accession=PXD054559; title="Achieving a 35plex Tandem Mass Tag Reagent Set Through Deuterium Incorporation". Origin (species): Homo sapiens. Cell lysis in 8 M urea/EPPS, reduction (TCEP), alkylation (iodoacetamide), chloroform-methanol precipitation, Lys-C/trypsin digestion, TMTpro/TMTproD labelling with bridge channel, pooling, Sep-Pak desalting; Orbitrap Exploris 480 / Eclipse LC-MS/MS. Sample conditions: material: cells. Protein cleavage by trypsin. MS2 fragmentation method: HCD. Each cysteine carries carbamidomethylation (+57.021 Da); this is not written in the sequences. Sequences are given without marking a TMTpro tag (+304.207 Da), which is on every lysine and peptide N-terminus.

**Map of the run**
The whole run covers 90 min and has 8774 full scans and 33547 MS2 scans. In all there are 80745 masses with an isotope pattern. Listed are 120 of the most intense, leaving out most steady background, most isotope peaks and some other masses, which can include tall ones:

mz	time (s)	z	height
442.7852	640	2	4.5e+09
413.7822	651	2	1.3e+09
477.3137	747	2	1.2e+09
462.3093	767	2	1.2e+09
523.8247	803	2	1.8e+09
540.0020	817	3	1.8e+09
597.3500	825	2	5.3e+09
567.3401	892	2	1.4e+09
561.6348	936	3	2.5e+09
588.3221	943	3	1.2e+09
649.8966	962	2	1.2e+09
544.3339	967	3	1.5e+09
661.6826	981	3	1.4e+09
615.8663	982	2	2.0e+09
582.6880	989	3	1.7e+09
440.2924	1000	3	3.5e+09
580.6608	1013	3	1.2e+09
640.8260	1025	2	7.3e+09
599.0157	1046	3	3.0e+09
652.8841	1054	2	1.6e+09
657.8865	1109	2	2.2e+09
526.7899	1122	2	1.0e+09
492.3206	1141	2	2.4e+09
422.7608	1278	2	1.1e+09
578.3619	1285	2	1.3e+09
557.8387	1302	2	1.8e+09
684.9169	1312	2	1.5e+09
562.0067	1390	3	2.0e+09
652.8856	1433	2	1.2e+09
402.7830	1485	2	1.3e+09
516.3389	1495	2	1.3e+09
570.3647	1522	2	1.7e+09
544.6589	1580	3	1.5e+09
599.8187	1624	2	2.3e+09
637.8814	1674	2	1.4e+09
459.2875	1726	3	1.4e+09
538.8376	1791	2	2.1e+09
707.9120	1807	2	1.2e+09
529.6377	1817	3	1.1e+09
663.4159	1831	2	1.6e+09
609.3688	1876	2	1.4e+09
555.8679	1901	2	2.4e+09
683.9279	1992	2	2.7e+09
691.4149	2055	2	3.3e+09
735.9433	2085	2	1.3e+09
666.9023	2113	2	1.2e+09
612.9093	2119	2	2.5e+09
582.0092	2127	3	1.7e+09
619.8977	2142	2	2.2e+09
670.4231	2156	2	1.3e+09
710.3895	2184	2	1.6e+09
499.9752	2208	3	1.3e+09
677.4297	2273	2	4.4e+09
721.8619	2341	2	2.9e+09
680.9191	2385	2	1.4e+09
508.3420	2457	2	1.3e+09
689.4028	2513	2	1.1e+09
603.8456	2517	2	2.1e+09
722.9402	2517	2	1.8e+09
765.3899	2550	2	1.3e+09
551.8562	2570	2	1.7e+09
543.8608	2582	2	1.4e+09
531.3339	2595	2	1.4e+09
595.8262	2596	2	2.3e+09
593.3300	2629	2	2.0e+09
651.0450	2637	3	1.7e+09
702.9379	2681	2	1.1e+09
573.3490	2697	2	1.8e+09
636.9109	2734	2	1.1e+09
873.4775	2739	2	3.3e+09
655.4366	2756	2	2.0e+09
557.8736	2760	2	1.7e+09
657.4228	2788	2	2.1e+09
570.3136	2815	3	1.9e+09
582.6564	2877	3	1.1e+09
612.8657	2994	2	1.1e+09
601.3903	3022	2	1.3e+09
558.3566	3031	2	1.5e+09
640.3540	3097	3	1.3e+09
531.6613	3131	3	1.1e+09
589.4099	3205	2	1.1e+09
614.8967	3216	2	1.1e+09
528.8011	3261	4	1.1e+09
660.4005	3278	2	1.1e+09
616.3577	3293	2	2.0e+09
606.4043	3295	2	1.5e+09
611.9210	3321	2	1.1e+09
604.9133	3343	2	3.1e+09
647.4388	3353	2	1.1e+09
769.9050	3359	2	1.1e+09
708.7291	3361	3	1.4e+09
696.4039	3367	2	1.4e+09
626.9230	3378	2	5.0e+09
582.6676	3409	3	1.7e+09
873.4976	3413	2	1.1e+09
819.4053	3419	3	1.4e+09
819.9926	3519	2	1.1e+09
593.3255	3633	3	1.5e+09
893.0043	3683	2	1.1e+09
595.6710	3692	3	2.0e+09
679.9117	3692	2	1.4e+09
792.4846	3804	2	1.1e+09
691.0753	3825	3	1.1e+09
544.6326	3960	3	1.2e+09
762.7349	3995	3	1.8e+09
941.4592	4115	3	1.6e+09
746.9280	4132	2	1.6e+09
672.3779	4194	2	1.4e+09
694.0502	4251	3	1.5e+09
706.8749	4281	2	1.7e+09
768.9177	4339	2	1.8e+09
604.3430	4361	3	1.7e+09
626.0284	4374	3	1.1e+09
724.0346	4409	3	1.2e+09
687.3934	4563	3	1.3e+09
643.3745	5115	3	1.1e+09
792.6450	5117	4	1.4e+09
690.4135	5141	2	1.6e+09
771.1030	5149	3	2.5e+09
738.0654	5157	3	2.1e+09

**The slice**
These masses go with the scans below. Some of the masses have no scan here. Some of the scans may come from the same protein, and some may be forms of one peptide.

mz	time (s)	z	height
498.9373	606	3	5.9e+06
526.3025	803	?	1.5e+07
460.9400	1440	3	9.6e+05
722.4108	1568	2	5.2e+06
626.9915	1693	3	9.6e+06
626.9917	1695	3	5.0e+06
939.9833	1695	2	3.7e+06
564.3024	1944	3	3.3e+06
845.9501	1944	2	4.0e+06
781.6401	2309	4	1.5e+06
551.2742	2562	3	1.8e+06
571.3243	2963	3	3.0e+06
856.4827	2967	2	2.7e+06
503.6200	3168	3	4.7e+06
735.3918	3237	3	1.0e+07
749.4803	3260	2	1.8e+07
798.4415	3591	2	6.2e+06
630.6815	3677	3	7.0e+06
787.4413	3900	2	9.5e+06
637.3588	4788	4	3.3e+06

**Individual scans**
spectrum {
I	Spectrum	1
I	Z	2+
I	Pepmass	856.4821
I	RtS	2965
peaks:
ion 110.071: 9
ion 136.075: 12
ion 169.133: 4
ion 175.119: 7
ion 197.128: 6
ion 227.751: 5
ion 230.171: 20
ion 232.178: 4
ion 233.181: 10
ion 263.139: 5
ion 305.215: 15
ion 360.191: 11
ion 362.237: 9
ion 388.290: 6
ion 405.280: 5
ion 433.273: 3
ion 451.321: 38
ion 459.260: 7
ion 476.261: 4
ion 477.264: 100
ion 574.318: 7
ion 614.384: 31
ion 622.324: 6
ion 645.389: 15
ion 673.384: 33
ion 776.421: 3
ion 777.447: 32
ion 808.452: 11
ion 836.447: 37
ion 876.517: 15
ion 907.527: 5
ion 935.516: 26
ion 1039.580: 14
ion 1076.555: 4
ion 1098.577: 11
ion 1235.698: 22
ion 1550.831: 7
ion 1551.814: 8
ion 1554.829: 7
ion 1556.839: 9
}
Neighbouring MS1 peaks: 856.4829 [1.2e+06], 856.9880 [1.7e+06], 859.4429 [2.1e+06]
Peak assignments: y1 +K (451.321) | y2 +Y (614.384) | y3 +Y (777.447) | y4 +V (876.517) | y5 +Y (1039.580) | y7 +PV (1235.698) | b1 +G (362.237) | b2 +D (477.264) | b3 +P (574.318) | b4 +V (673.384) | b5 +Y (836.447) | b6 +V (935.516) | b7 +Y (1098.577) | a4 (645.389) | a5 (808.452) | a6 (907.527) | internal PV-CO (169.133) | internal PV (197.128) | internal VY (263.139) | internal PVY (360.191) | internal PVYV (459.260) | internal PVYVY (622.324) | immonium Y (136.075) | intact tag (305.215)
ID: GDPVYVYYK
Assignment confidence: very strong, 99%
Not ruled out: none close
Protein: Transport and Golgi organization protein 1 homolog (MIA3, Q5JRA6)

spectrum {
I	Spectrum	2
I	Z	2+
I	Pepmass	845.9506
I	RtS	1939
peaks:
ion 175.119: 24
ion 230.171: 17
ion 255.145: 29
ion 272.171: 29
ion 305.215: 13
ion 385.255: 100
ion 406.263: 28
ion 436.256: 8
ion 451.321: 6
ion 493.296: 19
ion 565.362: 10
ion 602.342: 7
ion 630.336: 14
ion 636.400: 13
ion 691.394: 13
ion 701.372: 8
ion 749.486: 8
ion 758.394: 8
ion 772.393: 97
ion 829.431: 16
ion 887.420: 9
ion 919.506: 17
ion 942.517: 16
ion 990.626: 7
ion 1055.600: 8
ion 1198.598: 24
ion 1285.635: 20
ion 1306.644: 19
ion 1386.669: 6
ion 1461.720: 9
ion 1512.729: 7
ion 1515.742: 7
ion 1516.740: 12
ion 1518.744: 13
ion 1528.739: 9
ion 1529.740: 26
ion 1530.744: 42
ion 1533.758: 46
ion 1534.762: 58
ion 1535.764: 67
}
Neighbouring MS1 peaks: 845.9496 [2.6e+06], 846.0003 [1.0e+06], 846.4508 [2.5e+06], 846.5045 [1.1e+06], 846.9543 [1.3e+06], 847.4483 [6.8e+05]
Peak assignments: y1 +R (175.119) | y2 +P (272.171) | y3 +L (385.255) | y7 (772.393) | y8 +D (887.420) | y11 +PTL (1198.598) | y12 +S (1285.635) | b1 +T (406.263) | b2 +S (493.296) | b4 +PT (691.394) | b6 +LD (919.506) | b10 (1306.644) | y2-NH3 (255.145) | intact tag (305.215)
ID: TSPTLDSANDLPR
Assignment confidence: very strong, 99%
Not ruled out: none close
Protein: 1-phosphatidylinositol 3-phosphate 5-kinase (PIKFYVE, Q9Y2I7)

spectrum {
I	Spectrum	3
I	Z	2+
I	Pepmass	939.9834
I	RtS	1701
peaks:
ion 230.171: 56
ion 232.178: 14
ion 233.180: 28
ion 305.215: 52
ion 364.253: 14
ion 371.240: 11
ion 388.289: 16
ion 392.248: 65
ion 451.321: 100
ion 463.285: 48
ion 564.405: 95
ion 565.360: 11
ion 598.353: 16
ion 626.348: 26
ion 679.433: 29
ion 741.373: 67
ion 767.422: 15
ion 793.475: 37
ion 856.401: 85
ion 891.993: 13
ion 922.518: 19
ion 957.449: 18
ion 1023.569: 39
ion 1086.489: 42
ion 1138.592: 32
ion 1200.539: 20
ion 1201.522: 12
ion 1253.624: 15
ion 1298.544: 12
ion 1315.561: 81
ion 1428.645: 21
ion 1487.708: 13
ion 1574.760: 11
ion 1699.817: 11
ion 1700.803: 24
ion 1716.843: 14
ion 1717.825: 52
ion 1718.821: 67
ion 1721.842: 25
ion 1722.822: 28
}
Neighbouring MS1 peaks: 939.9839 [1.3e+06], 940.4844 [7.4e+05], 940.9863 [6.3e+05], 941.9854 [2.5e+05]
Peak assignments: y1 +K (451.321) | y2 +L (564.405) | y3 +D (679.433) | y4 +N (793.475) | y5 +E (922.518) | y6 +T (1023.569) | y7 +D (1138.592) | y8 +D (1253.624) | y10 +AY (1487.708) | b1 +S (392.248) | b2 +A (463.285) | b3 +Y (626.348) | b4 +D (741.373) | b5 +D (856.401) | b6 +T (957.449) | b7 +E (1086.489) | b8 +N (1200.539) | b9 +D (1315.561) | b10 +L (1428.645) | b9-NH3 (1298.544) | a1 (364.253) | a3 (598.353) | intact tag (305.215)
ID: SAYDDTENDLK
Assignment confidence: very strong, 99%
Not ruled out: none close
Protein: Transport and Golgi organization protein 1 homolog (MIA3, Q5JRA6)

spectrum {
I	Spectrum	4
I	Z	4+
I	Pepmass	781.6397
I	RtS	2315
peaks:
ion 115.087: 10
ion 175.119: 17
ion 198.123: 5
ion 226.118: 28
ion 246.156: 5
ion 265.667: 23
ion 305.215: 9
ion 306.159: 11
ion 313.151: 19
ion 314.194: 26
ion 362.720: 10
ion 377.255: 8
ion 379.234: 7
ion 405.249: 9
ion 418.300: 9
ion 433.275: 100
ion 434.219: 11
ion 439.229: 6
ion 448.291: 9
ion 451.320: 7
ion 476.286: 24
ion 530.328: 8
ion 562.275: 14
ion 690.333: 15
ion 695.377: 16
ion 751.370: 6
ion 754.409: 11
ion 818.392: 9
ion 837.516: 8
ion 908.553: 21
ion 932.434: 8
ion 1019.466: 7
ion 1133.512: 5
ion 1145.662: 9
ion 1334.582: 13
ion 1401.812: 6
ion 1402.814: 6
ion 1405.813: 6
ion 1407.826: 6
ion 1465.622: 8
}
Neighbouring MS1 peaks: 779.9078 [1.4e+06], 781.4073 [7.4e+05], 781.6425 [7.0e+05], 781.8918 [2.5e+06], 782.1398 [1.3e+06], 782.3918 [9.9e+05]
Peak assignments: y1 +R (175.119) | y2 +M (306.159) | y3 +Q (434.219) | y4 +Q (562.275) | y5 +Q (690.333) | y6 +Q (818.392) | y7 +N (932.434) | y8 +S (1019.466) | y9 +N (1133.512) | y12 +GGS (1334.582) | y13 +M (1465.622) | b1 +Q (433.275) | b2 +P (530.328) | b5 +PPL (837.516) | b6 +A (908.553) | internal PQ-CO (198.123) | internal PQ (226.118) | internal PQS (313.151) | internal PPLA (379.234) | internal PPPL (405.249) | internal PQGGV (439.229) | internal PPPLA (476.286) | intact tag (305.215)
ID: QPPPLAPQSPQGGVMGGSNSNQQQQMR
Assignment confidence: very strong, 99%
Not ruled out: none close
Protein: Transcriptional coactivator YAP1 (YAP1, P46937)

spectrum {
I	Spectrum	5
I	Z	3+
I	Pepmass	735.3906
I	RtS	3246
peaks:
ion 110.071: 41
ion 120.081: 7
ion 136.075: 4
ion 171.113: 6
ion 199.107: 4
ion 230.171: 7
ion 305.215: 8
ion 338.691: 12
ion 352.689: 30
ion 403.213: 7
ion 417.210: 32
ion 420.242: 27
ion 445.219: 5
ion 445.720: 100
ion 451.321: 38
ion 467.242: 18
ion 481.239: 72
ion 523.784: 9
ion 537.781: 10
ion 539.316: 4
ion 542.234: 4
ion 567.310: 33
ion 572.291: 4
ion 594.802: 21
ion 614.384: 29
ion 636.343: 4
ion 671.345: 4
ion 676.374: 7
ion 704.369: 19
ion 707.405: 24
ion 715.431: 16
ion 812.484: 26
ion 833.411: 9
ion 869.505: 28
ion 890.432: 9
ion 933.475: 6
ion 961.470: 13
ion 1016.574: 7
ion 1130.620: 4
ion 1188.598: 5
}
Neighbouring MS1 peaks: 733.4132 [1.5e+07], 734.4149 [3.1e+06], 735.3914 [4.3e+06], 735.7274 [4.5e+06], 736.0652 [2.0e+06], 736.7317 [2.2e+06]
Peak assignments: y1 +K (451.321) | y2 +Y (614.384) | y3 +T (715.431) | y4 +P (812.484) | y5 +G (869.505) | y6 +F (1016.574) | y7 +N (1130.620) | b1 +D (420.242) | b2 +F (567.310) | b3 +H (704.369) | b3(2+) (352.689) | b4 +E (833.411) | b4(2+) (417.210) | b5 +G (890.432) | b5(2+) (445.720) | b6 +A (961.470) | b6(2+) (481.239) | b7(2+) +I (537.781) | b8 +N (1188.598) | b8(2+) (594.802) | a2 (539.316) | a3 (676.374) | a6 (933.475) | internal PT-CO (171.113) | internal PT (199.107) | immonium H (110.071) | immonium F (120.081) | immonium Y (136.075) | intact tag (305.215)
ID: DFHEGAINFGPTYK
Assignment confidence: very strong, 99%
Not ruled out: none close
Protein: Synaptojanin-2 (SYNJ2, O15056)

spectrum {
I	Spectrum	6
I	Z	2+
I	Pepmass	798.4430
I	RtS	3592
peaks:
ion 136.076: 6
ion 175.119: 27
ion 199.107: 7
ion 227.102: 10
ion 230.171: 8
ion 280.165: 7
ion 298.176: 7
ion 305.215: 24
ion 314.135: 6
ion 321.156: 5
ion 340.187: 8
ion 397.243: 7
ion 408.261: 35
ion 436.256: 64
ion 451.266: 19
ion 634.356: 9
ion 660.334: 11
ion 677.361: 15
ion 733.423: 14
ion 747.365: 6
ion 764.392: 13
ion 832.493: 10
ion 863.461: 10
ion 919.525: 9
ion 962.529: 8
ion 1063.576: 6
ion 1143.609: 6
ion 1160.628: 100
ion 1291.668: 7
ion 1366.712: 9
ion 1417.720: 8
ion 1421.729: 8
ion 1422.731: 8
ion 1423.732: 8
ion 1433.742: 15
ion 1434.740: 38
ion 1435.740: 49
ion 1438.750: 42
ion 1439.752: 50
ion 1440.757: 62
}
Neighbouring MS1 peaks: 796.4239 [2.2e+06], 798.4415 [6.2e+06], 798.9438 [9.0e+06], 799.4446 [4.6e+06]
Peak assignments: y1 +R (175.119) | y3 +LY (451.266) | y5 +PE (677.361) | y6 +S (764.392) | y7 +V (863.461) | y8 +V (962.529) | y9 +T (1063.576) | y10 +P (1160.628) | b1 +M (436.256) | b3 +PT (634.356) | b4 +V (733.423) | b5 +V (832.493) | b6 +S (919.525) | y2-NH3 (321.156) | y5-NH3 (660.334) | y6-NH3 (747.365) | y10-NH3 (1143.609) | a1 (408.261) | internal PT (199.107) | internal PE (227.102) | internal PTV-H2O (280.165) | internal PTV (298.176) | internal SPE (314.135) | internal PEL (340.187) | internal PTVV (397.243) | immonium Y (136.076) | intact tag (305.215)
ID: MPTVVSPELYR
Assignment confidence: very strong, 99%
Not ruled out: none close
Protein: 1-phosphatidylinositol 3-phosphate 5-kinase (PIKFYVE, Q9Y2I7)

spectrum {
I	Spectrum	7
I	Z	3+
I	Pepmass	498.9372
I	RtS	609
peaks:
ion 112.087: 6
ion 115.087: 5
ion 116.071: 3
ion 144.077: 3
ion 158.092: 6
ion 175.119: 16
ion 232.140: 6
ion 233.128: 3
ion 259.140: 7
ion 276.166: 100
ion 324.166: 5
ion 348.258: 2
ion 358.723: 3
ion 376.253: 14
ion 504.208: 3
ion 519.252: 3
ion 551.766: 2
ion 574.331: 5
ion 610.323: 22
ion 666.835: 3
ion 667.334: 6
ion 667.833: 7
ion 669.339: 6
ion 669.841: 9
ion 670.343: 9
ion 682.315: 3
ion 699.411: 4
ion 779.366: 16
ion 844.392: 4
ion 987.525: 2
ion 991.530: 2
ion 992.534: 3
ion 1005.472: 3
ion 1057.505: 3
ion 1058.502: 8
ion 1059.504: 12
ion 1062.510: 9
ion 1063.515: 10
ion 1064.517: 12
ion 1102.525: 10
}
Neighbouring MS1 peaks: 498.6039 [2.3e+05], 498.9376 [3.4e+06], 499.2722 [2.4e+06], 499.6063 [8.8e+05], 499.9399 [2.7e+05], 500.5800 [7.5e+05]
Peak assignments: y1 +R (175.119) | y2 +T (276.166) | y4 +QD (519.252) | y5 +Y (682.315) | y6 +P (779.366) | b1 +A (376.253) | b4(2+) +PSR (358.723) | b8(2+) (610.323) | y1-NH3 (158.092) | y2-NH3 (259.140) | y8-NH3 (1005.472) | y9-NH3 (1102.525) | y9-NH3(2+) (551.766) | b4-NH3 (699.411) | a1 (348.258) | internal PYQD (504.208) | immonium R-NH3 (112.087)
ID: APSRPYQDTR
Assignment confidence: very strong, 99%
Not ruled out: none close
Protein: Tight junction protein 2 (TJP2, Q9UDY2)

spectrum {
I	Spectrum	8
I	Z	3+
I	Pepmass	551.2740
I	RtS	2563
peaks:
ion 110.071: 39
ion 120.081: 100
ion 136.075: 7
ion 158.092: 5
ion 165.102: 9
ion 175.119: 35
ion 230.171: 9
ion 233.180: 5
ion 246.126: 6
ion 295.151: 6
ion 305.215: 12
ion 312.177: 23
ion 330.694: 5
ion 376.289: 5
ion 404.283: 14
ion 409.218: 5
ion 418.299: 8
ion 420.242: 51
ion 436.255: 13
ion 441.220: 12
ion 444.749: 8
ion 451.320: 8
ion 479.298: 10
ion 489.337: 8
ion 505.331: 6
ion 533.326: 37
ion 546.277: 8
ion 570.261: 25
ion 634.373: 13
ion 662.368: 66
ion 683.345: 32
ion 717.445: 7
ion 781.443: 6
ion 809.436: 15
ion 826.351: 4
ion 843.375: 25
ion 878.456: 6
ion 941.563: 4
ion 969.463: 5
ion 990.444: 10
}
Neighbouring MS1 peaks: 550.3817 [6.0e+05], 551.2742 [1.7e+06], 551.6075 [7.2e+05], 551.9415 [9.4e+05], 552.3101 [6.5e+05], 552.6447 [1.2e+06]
Peak assignments: y1 +R (175.119) | y2 +H (312.177) | y3 +E (441.220) | y4 +E (570.261) | y5 +L (683.345) | y6 +C (843.375) | y7 +F (990.444) | b1 +D (420.242) | b2 +L (533.326) | b3 +E (662.368) | b4 +F (809.436) | b5 +C (969.463) | y1-NH3 (158.092) | y2-NH3 (295.151) | y6-NH3 (826.351) | a2 (505.331) | a3 (634.373) | a4 (781.443) | immonium H (110.071) | immonium F (120.081) | intact tag (305.215)
ID: DLEFCLEEHR
Assignment confidence: very strong, 99%
Not ruled out: none close
Protein: Liprin-beta-1 (PPFIBP1, Q86W92)

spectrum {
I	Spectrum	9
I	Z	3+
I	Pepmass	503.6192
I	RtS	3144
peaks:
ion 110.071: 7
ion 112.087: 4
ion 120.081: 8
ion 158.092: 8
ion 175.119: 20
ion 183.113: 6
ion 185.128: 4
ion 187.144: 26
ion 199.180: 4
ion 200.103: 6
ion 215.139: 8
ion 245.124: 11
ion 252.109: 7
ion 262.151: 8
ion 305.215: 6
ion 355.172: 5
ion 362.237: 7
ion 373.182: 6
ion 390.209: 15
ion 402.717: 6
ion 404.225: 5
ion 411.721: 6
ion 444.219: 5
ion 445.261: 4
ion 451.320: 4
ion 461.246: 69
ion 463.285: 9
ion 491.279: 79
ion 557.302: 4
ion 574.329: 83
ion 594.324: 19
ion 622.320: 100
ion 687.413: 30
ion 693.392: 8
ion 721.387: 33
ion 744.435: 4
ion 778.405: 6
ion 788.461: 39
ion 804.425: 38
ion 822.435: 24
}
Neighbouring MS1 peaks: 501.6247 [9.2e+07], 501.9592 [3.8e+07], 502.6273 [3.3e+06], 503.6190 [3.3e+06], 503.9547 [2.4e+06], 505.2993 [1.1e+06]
Peak assignments: y1 +R (175.119) | y2 +S (262.151) | y3 +Q (390.209) | y4 +A (461.246) | y5 +L (574.329) | y6 +I (687.413) | y7 +T (788.461) | b1 +G (362.237) | b2 +E (491.279) | b3 +M (622.320) | b4 +V (721.387) | b5 +T (822.435) | y1-NH3 (158.092) | y2-NH3 (245.124) | y3-NH3 (373.182) | y4-NH3 (444.219) | y5-NH3 (557.302) | b5-H2O (804.425) | a2 (463.285) | a3 (594.324) | a4 (693.392) | internal LA (185.128) | internal TI-CO (187.144) | internal AQ (200.103) | internal TI (215.139) | immonium R-NH3 (112.087) | intact tag (305.215)
ID: GEMVTILAQSR
Assignment confidence: very strong, 99%
Not ruled out: none close
Protein: Tight junction protein 2 (TJP2, Q9UDY2)

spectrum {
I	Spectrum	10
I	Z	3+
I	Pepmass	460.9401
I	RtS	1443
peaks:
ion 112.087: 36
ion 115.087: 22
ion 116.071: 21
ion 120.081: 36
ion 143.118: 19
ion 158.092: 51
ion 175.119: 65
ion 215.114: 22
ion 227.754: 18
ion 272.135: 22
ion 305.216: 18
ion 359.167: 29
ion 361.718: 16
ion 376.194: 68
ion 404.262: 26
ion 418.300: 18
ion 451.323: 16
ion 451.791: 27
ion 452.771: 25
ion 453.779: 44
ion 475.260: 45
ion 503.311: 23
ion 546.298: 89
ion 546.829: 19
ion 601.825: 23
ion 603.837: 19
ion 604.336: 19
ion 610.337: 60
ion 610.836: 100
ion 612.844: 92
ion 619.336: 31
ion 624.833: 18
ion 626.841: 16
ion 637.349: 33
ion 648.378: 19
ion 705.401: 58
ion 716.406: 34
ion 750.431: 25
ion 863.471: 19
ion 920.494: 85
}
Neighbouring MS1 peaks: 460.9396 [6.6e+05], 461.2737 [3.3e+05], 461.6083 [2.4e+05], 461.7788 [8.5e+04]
Peak assignments: y1 +R (175.119) | y4 +SGG (376.194) | y5 +V (475.260) | y6 +A (546.298) | y8 +GI (716.406) | y9 +F (863.471) | y10 +G (920.494) | b4(2+) (361.718) | b6(2+) +IA (453.779) | b7(2+) +V (503.311) | b8(2+) +S (546.829) | y1-NH3 (158.092) | y2-NH3 (215.114) | y3-NH3 (272.135) | y4-NH3 (359.167) | b3-NH3 (648.378) | b4-NH3 (705.401) | immonium R-NH3 (112.087) | immonium F (120.081) | intact tag (305.216)
ID: RGFGIAVSGGR
Assignment confidence: very strong, 99%
Not ruled out: none close
Protein: Tight junction protein 2 (TJP2, Q9UDY2)

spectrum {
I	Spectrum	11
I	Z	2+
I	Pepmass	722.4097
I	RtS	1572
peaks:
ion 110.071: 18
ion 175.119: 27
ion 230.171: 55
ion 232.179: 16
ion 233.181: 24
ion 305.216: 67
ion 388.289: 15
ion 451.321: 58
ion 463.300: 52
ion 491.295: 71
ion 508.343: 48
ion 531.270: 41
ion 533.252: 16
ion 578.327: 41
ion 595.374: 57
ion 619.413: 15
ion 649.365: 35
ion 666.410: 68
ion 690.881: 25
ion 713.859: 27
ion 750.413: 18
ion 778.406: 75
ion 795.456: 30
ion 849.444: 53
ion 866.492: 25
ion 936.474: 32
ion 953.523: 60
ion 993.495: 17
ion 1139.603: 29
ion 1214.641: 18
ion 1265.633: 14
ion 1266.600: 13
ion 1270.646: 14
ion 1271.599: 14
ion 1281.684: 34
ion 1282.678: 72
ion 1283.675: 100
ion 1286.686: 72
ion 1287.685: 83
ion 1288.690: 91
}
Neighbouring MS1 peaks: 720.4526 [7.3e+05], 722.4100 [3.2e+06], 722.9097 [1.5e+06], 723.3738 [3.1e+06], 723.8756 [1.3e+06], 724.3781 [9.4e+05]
Peak assignments: y1 +K (451.321) | y2 +G (508.343) | y3 +S (595.374) | y4 +A (666.410) | y5 +E (795.456) | y6 +A (866.492) | y7 +S (953.523) | b1 +W (491.295) | b2 +S (578.327) | b3 +A (649.365) | b4 +E (778.406) | b5 +A (849.444) | b6 +S (936.474) | b7 +G (993.495) | a1 (463.300) | a4 (750.413) | intact tag (305.216)
ID: WSAEASGK
Assignment confidence: very strong, 99%
Not ruled out: none close
Protein: Transport and Golgi organization protein 1 homolog (MIA3, Q5JRA6)

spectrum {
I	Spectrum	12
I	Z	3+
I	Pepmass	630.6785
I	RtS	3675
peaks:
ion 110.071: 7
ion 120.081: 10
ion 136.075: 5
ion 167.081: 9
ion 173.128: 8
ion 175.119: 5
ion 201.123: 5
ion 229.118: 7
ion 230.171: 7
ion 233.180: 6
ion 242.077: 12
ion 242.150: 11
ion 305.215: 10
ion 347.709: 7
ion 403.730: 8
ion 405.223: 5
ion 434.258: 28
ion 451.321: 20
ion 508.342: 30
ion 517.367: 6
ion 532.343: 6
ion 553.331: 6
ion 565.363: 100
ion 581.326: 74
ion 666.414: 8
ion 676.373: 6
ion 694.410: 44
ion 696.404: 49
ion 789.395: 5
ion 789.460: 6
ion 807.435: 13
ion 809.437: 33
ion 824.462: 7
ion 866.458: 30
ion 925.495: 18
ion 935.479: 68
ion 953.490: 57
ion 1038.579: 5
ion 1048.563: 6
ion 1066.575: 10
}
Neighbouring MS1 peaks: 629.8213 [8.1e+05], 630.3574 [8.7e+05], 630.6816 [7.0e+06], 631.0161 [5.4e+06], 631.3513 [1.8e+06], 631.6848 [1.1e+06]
Peak assignments: y1 +K (451.321) | y2 +G (508.342) | y3 +G (565.363) | y4 +M (696.404) | y5 +Q (824.462) | b1 +E (434.258) | b2 +F (581.326) | b3 +I (694.410) | b4 +D (809.437) | b5 +G (866.458) | b6 +S (953.490) | b7 +L (1066.575) | y5-NH3 (807.435) | b6-H2O (935.479) | b7-H2O (1048.563) | a2 (553.331) | a3 (666.414) | a6 (925.495) | a7 (1038.579) | internal SL-CO (173.128) | internal SL (201.123) | internal ID (229.118) | internal LQ (242.150) | immonium F (120.081) | intact tag (305.215)
ID: EFIDGSLQMGGK
Assignment confidence: very strong, 99%
Not ruled out: none close
Protein: Serine/threonine/tyrosine-interacting protein (STYX, Q8WUJ0)

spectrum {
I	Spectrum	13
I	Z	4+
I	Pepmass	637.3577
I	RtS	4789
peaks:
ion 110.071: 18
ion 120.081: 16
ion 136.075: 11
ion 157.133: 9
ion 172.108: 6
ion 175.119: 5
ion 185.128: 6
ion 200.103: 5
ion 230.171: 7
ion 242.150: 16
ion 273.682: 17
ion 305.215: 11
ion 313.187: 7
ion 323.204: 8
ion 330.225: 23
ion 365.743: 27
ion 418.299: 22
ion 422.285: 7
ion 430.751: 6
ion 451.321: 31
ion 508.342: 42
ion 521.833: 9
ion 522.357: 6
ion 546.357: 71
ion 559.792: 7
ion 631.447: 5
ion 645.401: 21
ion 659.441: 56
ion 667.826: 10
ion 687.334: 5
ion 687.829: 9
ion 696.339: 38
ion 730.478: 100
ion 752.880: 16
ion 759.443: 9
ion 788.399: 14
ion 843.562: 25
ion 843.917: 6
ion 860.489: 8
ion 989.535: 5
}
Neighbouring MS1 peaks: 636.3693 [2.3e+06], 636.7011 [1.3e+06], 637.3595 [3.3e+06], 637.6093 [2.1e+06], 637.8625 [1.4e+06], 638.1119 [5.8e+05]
Peak assignments: y1 +K (451.321) | y2 +G (508.342) | y3 +H (645.401) | y3(2+) (323.204) | y4 +N (759.443) | y5 +T (860.489) | y5(2+) (430.751) | y6 +E (989.535) | y7(2+) +E (559.792) | y9(2+) +SE (667.826) | y10(2+) +G (696.339) | y11(2+) +L (752.880) | y12(2+) +A (788.399) | b1 +L (418.299) | b2 +Q (546.357) | b3 +L (659.441) | b4 +A (730.478) | b5 +L (843.562) | y10-H2O(2+) (687.334) | y10-NH3(2+) (687.829) | y13-NH3(2+) (843.917) | a3 (631.447) | internal LA-CO (157.133) | internal QA-CO (172.108) | internal LA (185.128) | internal QA (200.103) | internal QL (242.150) | internal QLA (313.187) | immonium H (110.071) | intact tag (305.215)
ID: LQLALQALGSEEETNHGK
Assignment confidence: very strong, 99%
Not ruled out: none close
Protein: Liprin-beta-1 (PPFIBP1, Q86W92)

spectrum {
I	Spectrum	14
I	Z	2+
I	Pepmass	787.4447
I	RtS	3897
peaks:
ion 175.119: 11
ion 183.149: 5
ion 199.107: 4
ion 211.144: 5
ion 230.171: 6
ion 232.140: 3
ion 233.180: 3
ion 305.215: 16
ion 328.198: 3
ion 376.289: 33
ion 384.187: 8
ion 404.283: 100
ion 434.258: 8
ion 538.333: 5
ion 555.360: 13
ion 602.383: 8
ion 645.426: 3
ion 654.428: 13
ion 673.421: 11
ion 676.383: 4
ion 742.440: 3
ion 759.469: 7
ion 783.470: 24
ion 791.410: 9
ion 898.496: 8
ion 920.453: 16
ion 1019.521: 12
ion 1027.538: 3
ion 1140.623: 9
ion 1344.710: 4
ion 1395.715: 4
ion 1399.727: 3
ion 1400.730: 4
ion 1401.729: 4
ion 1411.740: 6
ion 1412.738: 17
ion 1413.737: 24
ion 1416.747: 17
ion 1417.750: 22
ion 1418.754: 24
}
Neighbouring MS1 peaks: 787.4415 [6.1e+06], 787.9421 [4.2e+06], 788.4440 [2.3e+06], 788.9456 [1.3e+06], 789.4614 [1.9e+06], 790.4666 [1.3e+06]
Peak assignments: y1 +R (175.119) | y2 +G (232.140) | y5 +PIL (555.360) | y6 +V (654.428) | y7 +E (783.470) | y8 +D (898.496) | y9 +E (1027.538) | y10 +L (1140.623) | b1 +E (434.258) | b3 +LE (676.383) | b4 +D (791.410) | b5 +E (920.453) | b6 +V (1019.521) | y3-NH3 (328.198) | y5-NH3 (538.333) | intact tag (305.215)
ID: ELEDEVPILGR
Assignment confidence: very strong, 99%
Not ruled out: none close
Protein: Transport and Golgi organization protein 1 homolog (MIA3, Q5JRA6)

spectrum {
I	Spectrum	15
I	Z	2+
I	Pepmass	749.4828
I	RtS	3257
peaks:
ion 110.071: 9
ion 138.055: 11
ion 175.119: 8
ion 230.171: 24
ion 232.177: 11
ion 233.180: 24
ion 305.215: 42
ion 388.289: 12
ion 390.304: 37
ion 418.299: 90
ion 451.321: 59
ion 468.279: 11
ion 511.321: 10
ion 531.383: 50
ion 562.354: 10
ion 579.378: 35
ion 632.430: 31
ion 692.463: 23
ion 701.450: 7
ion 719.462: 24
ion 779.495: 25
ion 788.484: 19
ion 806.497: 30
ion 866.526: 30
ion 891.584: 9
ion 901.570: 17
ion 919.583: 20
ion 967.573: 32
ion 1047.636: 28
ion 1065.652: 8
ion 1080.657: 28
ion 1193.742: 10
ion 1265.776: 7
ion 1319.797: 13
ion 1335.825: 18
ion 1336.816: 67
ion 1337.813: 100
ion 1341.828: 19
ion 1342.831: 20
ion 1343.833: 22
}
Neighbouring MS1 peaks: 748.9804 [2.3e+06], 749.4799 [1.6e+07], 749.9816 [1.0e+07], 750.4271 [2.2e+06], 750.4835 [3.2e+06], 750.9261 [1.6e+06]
Peak assignments: y1 +K (451.321) | y2 +Q (579.378) | y3 +L (692.463) | y4 +S (779.495) | y5 +S (866.526) | y6 +T (967.573) | y7 +L (1080.657) | b1 +L (418.299) | b2 +L (531.383) | b3 +T (632.430) | b4 +S (719.462) | b5 +S (806.497) | b6 +L (919.583) | b7 +Q (1047.636) | y2-NH3 (562.354) | b4-H2O (701.450) | b5-H2O (788.484) | b6-H2O (901.570) | a1 (390.304) | a6 (891.584) | intact tag (305.215)
ID: LLTSSLQK
Assignment confidence: very strong, 99%
Not ruled out: none close
Protein: Liprin-beta-1 (PPFIBP1, Q86W92)

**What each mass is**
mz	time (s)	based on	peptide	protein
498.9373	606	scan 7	APSRPYQDTR	TJP2
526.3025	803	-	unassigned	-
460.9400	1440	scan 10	RGFGIAVSGGR	TJP2
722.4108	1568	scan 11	WSAEASGK	MIA3
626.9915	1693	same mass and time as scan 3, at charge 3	SAYDDTENDLK	MIA3
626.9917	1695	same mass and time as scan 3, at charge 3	SAYDDTENDLK	MIA3
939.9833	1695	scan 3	SAYDDTENDLK	MIA3
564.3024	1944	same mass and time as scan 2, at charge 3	TSPTLDSANDLPR	PIKFYVE
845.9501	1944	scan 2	TSPTLDSANDLPR	PIKFYVE
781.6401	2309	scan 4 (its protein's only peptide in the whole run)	QPPPLAPQSPQGGVMGGSNSNQQQQMR	YAP1 (rests on one peptide)
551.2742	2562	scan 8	DLEFCLEEHR	PPFIBP1
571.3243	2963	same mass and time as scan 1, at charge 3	GDPVYVYYK	MIA3
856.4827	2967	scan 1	GDPVYVYYK	MIA3
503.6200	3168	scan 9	GEMVTILAQSR	TJP2
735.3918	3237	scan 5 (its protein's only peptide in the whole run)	DFHEGAINFGPTYK	SYNJ2 (rests on one peptide)
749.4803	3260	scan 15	LLTSSLQK	PPFIBP1
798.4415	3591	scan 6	MPTVVSPELYR	PIKFYVE
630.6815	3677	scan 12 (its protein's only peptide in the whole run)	EFIDGSLQMGGK	STYX (rests on one peptide)
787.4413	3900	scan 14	ELEDEVPILGR	MIA3
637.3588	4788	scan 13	LQLALQALGSEEETNHGK	PPFIBP1

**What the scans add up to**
- Scans 1, 3, 11 and 14: 4 peptides of Transport and Golgi organization protein 1 homolog (MIA3, Q5JRA6). These scans cover residues 69-77, 519-529, 643-653 and 1716-1723 of its 1907 residues.
- Scans 2 and 6: 2 peptides of 1-phosphatidylinositol 3-phosphate 5-kinase (PIKFYVE, Q9Y2I7). These scans cover residues 7-19 and 2063-2073 of its 2098 residues.
- Scans 7, 9 and 10: 3 peptides of Tight junction protein 2 (TJP2, Q9UDY2). These scans cover residues 42-52, 581-591 and 1145-1154 of its 1190 residues.
- Scans 8, 13 and 15: 3 peptides of Liprin-beta-1 (PPFIBP1, Q86W92). These scans cover residues 136-145, 456-463 and 701-718 of its 1011 residues.